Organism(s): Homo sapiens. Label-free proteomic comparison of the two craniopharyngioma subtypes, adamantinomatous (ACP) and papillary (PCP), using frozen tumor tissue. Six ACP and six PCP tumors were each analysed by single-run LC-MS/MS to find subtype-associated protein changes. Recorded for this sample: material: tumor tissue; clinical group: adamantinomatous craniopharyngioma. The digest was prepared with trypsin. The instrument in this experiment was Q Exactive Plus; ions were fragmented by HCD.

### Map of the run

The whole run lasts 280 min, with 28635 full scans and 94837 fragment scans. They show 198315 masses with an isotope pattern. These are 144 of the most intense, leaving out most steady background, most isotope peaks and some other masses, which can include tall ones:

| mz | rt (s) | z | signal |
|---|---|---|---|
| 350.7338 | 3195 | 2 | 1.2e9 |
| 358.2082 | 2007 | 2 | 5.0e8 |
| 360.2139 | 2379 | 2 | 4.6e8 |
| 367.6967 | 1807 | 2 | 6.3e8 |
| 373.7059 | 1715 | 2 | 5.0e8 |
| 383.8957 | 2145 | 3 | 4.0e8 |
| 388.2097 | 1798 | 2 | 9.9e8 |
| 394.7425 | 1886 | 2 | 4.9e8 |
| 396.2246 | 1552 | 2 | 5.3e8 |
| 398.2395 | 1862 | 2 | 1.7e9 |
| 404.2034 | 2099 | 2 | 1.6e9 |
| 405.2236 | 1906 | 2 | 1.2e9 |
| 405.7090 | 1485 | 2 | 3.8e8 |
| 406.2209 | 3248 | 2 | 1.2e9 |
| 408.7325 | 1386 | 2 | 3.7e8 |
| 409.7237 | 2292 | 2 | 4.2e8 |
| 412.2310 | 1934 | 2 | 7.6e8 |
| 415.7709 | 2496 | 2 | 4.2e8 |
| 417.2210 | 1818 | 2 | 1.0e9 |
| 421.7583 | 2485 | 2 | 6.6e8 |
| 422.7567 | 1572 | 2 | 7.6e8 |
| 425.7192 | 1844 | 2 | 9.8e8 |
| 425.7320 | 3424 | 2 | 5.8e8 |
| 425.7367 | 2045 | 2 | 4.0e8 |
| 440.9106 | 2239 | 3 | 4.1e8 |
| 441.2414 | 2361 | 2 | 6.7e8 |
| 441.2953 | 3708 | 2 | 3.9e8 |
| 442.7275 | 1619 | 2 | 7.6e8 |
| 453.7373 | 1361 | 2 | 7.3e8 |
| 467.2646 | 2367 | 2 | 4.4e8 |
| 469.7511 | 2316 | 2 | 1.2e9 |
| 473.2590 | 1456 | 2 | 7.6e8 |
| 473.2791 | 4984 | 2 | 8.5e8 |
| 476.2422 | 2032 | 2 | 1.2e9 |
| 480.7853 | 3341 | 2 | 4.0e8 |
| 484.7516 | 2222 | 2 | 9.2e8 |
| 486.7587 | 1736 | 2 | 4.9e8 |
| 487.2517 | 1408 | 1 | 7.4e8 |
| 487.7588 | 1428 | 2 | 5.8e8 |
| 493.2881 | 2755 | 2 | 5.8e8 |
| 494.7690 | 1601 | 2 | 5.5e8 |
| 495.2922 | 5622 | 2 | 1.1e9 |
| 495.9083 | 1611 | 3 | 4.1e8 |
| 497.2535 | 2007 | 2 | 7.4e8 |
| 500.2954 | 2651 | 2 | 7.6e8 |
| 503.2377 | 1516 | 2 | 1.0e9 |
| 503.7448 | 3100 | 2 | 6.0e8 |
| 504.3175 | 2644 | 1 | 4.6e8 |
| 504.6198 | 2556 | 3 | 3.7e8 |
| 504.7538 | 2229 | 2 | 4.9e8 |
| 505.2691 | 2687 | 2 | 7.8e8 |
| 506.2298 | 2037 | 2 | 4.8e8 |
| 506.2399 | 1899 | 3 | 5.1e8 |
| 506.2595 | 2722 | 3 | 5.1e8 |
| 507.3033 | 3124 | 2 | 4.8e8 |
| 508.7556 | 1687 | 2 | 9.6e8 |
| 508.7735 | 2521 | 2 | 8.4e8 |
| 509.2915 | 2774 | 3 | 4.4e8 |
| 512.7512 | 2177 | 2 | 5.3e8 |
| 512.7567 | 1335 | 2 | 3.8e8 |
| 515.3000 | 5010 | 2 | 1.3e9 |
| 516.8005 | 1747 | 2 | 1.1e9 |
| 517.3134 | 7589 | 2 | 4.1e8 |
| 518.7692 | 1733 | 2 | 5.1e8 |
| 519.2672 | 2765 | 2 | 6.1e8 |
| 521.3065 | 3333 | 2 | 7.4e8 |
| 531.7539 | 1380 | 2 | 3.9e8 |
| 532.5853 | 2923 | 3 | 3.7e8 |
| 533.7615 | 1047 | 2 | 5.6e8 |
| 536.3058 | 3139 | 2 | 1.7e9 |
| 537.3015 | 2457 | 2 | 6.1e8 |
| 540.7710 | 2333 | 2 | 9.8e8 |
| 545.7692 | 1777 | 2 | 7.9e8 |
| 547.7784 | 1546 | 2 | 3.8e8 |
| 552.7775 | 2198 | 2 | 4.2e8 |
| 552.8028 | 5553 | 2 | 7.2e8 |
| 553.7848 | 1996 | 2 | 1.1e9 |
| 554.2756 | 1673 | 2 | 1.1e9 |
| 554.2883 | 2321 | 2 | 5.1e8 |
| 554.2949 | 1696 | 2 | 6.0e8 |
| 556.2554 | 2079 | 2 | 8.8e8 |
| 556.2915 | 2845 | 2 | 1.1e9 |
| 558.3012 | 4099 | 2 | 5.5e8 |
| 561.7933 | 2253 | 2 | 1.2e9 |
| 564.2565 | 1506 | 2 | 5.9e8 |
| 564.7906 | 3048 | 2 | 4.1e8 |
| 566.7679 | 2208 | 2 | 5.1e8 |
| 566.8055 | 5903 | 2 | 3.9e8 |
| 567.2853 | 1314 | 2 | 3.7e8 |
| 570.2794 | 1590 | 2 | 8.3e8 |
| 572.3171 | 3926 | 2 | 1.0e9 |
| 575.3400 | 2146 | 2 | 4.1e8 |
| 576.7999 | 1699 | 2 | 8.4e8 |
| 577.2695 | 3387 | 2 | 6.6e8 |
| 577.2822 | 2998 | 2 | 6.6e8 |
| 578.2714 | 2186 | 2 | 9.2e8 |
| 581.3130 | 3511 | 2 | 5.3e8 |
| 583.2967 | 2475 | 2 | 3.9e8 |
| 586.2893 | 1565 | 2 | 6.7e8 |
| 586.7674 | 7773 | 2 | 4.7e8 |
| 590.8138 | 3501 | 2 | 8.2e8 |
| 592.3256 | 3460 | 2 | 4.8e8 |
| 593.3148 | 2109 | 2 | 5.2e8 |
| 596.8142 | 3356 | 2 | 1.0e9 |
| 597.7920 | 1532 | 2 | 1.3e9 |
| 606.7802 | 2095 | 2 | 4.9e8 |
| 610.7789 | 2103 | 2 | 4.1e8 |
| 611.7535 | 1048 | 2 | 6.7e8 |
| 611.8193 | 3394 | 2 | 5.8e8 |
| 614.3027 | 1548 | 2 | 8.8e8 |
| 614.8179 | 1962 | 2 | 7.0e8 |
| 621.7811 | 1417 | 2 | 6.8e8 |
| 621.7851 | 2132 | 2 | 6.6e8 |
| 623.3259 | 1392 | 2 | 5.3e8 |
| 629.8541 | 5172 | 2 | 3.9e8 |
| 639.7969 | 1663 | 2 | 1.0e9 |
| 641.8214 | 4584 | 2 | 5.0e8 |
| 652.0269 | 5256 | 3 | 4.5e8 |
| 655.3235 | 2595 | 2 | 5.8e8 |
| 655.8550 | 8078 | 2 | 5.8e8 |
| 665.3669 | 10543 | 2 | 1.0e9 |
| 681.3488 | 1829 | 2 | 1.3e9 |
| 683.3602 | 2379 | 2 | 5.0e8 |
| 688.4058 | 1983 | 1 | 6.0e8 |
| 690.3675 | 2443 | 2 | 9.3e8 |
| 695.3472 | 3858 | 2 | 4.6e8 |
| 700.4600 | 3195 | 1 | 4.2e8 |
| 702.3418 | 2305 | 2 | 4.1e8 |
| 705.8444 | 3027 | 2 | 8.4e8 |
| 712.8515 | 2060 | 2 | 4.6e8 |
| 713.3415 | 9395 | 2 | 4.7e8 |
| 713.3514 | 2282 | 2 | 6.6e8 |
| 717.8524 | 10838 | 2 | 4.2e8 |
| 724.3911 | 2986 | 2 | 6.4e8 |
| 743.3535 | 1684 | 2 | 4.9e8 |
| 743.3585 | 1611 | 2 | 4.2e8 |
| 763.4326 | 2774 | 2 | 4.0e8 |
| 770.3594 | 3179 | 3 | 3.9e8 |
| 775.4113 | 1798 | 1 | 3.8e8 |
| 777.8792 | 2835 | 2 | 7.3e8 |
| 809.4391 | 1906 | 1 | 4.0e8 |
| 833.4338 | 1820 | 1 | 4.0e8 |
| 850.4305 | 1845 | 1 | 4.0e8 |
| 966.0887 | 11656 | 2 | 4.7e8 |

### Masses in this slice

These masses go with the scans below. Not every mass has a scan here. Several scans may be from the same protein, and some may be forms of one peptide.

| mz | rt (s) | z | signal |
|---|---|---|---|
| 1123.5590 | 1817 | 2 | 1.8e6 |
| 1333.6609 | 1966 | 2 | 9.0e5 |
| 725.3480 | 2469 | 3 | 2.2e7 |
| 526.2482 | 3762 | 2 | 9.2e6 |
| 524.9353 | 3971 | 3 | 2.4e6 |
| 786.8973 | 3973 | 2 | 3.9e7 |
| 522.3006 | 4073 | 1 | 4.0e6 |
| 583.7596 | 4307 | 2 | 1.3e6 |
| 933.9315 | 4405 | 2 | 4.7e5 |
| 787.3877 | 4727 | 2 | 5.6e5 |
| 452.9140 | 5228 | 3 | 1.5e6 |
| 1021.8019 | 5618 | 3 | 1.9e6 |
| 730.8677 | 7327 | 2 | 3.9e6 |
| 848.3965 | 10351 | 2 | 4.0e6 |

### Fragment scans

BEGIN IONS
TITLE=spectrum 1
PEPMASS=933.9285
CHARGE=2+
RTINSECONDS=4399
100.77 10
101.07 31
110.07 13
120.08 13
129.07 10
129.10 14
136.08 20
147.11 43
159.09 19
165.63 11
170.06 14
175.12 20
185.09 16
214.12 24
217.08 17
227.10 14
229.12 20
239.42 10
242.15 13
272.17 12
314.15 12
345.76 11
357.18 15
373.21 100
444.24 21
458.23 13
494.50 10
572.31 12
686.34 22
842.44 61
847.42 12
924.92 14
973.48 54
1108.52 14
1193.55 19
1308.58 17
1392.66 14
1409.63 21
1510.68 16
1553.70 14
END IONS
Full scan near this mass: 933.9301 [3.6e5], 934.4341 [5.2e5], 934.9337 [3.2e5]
Proposed sequence: GALDTTDGYMGVNQAPEK, 99%
From: Microtubule-actin cross-linking factor 1, isoforms 1/2/3/4/5 (MACF1, Q9UPN3)
Peak identities: {"y3": 373.21, "y8": 842.44, "y9": 973.48, "y1": 147.11, "a2": 101.07, "int. VN": 214.12, "y6": 686.34, "y4": 444.24, "y13": 1409.63, "Imm-Y": 136.08, "int. LD": 229.12, "y11": 1193.55, "int. DT": 217.08, "y12": 1308.58, "y14": 1510.68, "b4": 357.18, "int. PE": 227.10, "prec-H2O^2+": 924.92, "y1-H2O": 129.10, "b5": 458.23, "b3": 242.15, "y5": 572.31, "int. NQA": 314.15, "b2": 129.07}

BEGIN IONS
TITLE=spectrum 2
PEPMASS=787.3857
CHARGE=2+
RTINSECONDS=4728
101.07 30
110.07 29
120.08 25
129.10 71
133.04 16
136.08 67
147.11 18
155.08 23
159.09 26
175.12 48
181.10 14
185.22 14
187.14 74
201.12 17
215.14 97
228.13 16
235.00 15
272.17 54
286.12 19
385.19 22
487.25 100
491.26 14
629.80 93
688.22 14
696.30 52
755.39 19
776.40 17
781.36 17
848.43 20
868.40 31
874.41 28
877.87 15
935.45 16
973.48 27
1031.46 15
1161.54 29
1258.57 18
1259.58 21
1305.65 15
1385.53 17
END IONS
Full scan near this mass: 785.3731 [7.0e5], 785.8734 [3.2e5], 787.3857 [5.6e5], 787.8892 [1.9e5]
Proposed sequence: TITPGMVC[Carbamidomethyl]AGVPQ[Deamidated]GGK, 85%
From: Kallikrein-14 (KLK14, Q9P0G3)
Peak identities: {"y5": 487.25, "b2": 215.14, "y13^2+": 629.80, "a2": 187.14, "y1-H2O": 129.10, "y12": 1161.54, "y9": 874.41, "y10": 973.48, "int. PGMV": 385.19, "int. PGM": 286.12, "y1": 147.11, "int. AGV": 228.13, "Imm-C(cam)": 133.04}

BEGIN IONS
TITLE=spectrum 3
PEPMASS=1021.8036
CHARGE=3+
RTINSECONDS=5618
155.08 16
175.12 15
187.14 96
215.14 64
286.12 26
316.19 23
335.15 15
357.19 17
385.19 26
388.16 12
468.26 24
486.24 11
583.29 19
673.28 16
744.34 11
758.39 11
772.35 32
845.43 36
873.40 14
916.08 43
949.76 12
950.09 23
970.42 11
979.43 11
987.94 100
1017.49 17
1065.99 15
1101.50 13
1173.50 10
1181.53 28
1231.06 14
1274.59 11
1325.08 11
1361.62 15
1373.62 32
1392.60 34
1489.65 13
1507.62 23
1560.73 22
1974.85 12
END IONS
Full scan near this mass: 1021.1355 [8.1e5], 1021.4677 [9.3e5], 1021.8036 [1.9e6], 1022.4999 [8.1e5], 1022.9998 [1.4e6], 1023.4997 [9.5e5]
Proposed sequence: TITPGMVC[Carbamidomethyl]AGVPQGGKDSC[Carbamidomethyl]QGDSGGPLVC[Carbamidomethyl]R selected as M+2, 99%
From: Kallikrein-14 (KLK14, Q9P0G3)
Peak identities: {"y19^2+": 987.94, "a2": 187.14, "b2": 215.14, "y27^3+": 916.08, "y8": 845.43, "y13": 1392.60, "y27^2+": 1373.62, "y23^2+": 1181.53, "int. PGMV": 385.19, "int. PGM": 286.12, "int. PQGGK": 468.26, "y14": 1507.62, "y28^3+ M+1": 950.09, "b3": 316.19, "b6-H2O": 583.29, "y10": 1017.49, "int. PG": 155.08, "y21^2+": 1065.99, "y2": 335.15, "y1": 175.12, "y24^2+": 1231.06, "y22^2+": 1101.50, "int. VC[Carbamidomethyl]AG": 388.16, "y19": 1974.85, "y28^3+": 949.76, "y19-NH3^2+": 979.43, "y7": 758.39, "y26^2+": 1325.08}

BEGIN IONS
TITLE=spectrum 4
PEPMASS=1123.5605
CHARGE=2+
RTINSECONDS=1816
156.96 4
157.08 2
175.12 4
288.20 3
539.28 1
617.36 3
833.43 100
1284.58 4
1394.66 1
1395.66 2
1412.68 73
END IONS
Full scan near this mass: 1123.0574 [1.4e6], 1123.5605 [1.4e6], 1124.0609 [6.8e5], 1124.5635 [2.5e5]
Proposed sequence: none found

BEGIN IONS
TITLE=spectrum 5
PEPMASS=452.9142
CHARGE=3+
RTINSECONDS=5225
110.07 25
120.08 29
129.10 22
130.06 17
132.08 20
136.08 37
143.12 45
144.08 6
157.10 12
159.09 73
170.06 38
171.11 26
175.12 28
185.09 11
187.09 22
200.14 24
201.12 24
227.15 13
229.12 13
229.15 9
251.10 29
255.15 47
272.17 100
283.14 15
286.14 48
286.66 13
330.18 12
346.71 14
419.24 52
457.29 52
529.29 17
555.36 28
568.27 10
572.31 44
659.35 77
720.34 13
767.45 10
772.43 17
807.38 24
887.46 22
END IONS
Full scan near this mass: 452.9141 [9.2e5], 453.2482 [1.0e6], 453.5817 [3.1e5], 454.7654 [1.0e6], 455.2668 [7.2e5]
Proposed sequence: NKVQDLENQLR, 90%
From: PTB domain-containing engulfment adapter protein 1 (GULP1, Q9UBP9)
Peak identities: {"y5": 659.35, "y1": 175.12, "y7": 887.46, "y6": 772.43, "y5^2+": 330.18, "b5-NH3": 568.27}

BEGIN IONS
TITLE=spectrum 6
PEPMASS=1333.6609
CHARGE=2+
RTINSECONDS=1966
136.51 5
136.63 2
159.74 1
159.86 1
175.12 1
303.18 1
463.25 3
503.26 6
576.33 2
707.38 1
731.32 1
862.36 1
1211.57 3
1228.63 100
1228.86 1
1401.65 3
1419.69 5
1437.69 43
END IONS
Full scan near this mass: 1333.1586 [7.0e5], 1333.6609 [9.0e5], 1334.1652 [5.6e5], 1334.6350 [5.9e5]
Proposed sequence: unidentified

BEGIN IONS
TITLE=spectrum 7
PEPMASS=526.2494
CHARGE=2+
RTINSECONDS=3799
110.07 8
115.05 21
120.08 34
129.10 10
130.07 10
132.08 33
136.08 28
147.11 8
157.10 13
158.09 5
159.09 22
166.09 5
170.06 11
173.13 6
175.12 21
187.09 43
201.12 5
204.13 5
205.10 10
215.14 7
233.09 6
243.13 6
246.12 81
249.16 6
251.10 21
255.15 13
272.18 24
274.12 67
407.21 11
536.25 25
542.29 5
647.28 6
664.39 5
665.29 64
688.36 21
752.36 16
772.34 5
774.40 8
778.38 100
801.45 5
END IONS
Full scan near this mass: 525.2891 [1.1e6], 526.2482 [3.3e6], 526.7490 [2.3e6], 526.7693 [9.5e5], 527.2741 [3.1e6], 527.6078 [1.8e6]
Proposed sequence: SWIEETMR, 99%
From: Kallikrein-14 (KLK14, Q9P0G3)
Peak identities: {"y6": 778.38, "a2": 246.12, "b2": 274.12, "y5": 665.29, "y4": 536.25, "Imm-W": 159.09, "y1": 175.12, "y3": 407.21, "int. TM-CO": 205.10, "int. IE-CO": 215.14, "y5-H2O": 647.28, "int. TM": 233.09, "int. IE": 243.13, "y1-NH3": 158.09}

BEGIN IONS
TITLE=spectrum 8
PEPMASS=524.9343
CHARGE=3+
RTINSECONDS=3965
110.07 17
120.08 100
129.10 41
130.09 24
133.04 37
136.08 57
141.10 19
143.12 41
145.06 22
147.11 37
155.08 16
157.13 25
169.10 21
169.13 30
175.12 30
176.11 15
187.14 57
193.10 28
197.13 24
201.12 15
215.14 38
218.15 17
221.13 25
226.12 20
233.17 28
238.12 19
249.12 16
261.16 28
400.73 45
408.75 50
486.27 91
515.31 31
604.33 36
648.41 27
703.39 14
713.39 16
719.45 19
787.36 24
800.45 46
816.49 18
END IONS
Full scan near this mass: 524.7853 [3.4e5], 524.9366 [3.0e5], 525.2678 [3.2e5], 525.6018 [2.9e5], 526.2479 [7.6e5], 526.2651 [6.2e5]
Relative to scan 2, the neutral mass is about 0.98 Da lighter. Recurring here: scan 2's b2 and y1. Shifted by that mass: that scan's y5 to 486.27.
Proposed sequence: TITPGMVC[Carbamidomethyl]AGVPQGGK, 90%
From: Kallikrein-14 (KLK14, Q9P0G3)
Peak identities: {"y5": 486.27, "a2": 187.14, "y1-H2O": 129.10, "b2": 215.14, "y1": 147.11, "Imm-C(cam)": 133.04, "y3": 261.16, "b2-H2O": 197.13, "y1-NH3": 130.09, "y8": 713.39}

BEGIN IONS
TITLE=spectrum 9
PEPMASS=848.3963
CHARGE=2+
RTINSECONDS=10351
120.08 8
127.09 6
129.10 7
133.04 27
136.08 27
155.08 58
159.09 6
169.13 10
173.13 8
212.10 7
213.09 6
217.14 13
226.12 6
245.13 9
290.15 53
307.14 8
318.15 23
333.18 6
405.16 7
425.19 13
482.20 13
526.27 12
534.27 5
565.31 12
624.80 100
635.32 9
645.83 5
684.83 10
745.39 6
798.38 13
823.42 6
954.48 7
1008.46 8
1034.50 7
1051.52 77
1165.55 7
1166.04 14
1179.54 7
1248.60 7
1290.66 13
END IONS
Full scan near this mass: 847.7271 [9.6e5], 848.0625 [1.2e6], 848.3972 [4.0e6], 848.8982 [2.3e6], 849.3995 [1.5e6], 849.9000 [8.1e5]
Proposed sequence: C[Pyro-carbamidomethyl]ALPGYPGVYTNLC[Carbamidomethyl]K, 70%
From: Kallikrein-14 (KLK14, Q9P0G3), if the peptide is right
Peak identities: {"y9": 1051.52, "Imm-Y": 136.08, "Imm-C(cam)": 133.04, "int. PGY": 318.15, "b5": 482.20, "b4": 425.19, "y6": 798.38, "y9^2+": 526.27, "y12^2+": 684.83, "y5": 635.32, "y2": 307.14, "y8": 954.48, "y1-H2O": 129.10, "y9-NH3": 1034.50, "y4": 534.27}

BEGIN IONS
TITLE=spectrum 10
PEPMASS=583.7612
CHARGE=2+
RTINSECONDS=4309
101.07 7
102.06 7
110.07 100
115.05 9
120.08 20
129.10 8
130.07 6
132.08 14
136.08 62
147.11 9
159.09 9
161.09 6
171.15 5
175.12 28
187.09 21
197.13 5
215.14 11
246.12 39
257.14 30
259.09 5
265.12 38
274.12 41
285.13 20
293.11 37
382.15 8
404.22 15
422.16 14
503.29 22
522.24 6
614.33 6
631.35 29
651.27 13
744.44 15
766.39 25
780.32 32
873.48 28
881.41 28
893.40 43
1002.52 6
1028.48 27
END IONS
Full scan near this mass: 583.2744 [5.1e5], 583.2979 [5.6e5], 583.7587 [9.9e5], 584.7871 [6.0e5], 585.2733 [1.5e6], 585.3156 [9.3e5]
Relative to scan 7, this peptide measures about 115.02 Da heavier. Recurring here: scan 7's b2. Shifted by that mass: that scan's y3 to 522.24 (y4 here), y4 to 651.27 (y5 here), y5 to 780.32 (y6 here), y6 to 893.40 (y7 here).
Proposed sequence: SWIEETMRD, 99%
From: Kallikrein-14 (KLK14, Q9P0G3)
Peak identities: {"y7": 893.40, "b2": 274.12, "a2": 246.12, "y6": 780.32, "y5": 651.27, "Imm-W": 159.09, "y6-NH3^2+": 382.15, "Imm-E": 102.06, "y4": 522.24}

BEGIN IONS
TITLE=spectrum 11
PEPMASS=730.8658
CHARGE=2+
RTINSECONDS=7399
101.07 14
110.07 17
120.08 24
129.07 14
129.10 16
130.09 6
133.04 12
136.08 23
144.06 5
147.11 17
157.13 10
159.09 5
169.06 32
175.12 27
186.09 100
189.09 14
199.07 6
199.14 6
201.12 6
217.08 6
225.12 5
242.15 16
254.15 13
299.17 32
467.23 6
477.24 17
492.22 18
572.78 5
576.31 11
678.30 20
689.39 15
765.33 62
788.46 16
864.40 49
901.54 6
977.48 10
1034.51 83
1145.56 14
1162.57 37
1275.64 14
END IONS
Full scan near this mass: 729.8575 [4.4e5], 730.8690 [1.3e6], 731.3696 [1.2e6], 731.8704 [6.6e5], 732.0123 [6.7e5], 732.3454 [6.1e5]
Proposed sequence: GQLQGLVSWGMER, 99%
From: Kallikrein-14 (KLK14, Q9P0G3)
Peak identities: {"b2": 186.09, "y9": 1034.51, "y6": 765.33, "y7": 864.40, "y10": 1162.57, "b2-NH3": 169.06, "b3": 299.17, "y1": 175.12, "y5": 678.30, "y4": 492.22, "int. QL": 242.15, "Imm-Q": 101.07, "y11": 1275.64, "y8": 977.48, "b5-NH3": 467.23, "Imm-W": 159.09, "y10-H2O^2+": 572.78}

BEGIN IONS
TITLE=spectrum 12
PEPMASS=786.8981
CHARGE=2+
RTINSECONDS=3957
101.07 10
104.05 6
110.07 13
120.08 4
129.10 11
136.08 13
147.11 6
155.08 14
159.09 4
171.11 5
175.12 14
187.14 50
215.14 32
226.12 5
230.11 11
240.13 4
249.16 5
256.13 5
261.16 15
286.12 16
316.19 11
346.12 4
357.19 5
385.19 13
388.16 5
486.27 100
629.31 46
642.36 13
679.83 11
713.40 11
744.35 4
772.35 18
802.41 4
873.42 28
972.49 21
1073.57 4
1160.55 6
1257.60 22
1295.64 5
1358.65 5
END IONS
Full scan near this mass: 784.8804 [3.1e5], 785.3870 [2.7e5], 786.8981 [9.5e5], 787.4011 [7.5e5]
Same neutral mass as scan 8, in a different charge state and at about the same time. The peaks in common include that scan's b2, y1, y3, y5 and y8.
Proposed sequence: TITPGMVC[Carbamidomethyl]AGVPQGGK, 99%
From: Kallikrein-14 (KLK14, Q9P0G3)
Peak identities: {"y5": 486.27, "a2": 187.14, "y13^2+": 629.31, "b2": 215.14, "y9": 873.42, "y13": 1257.60, "y10": 972.49, "int. PGM": 286.12, "y3": 261.16, "int. PG": 155.08, "y7": 642.36, "int. PGMV": 385.19, "y8": 713.40, "y1-H2O": 129.10, "y14^2+": 679.83, "b3": 316.19, "Imm-Q": 101.07, "y1": 147.11, "Imm-M": 104.05, "y12": 1160.55, "int. TPG": 256.13, "int. PQ": 226.12, "int. VC[Carbamidomethyl]AG": 388.16, "y14": 1358.65}

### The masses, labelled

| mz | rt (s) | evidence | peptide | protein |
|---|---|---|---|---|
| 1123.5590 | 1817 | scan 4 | unassigned | - |
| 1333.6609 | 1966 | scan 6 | unassigned | - |
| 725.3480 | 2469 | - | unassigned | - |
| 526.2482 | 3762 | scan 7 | SWIEETMR | KLK14 |
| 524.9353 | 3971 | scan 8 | TITPGMVC[Carbamidomethyl]AGVPQGGK | KLK14 |
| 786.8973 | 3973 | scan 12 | TITPGMVC[Carbamidomethyl]AGVPQGGK | KLK14 |
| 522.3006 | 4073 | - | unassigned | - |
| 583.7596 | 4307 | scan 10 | SWIEETMRD | KLK14 |
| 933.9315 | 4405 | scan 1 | GALDTTDGYMGVNQAPEK | MACF1 |
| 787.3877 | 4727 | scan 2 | TITPGMVC[Carbamidomethyl]AGVPQ[Deamidated]GGK | KLK14 |
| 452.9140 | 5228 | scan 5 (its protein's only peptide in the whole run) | NKVQDLENQLR | GULP1 (rests on one peptide) |
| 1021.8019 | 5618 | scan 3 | TITPGMVC[Carbamidomethyl]AGVPQGGKDSC[Carbamidomethyl]QGDSGGPLVC[Carbamidomethyl]R selected as M+2 | KLK14 |
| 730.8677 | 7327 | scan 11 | GQLQGLVSWGMER | KLK14 |
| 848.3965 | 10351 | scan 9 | C[Pyro-carbamidomethyl]ALPGYPGVYTNLC[Carbamidomethyl]K (uncertain) | KLK14, if the peptide is right |

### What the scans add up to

- Scans 2, 3, 7, 8, 10, 11 and 12: 5 peptides of Kallikrein-14 (KLK14, Q9P0G3). These scans cover residues 198-240 and 258-266 of its 267 residues. Scan 9 may belong here too.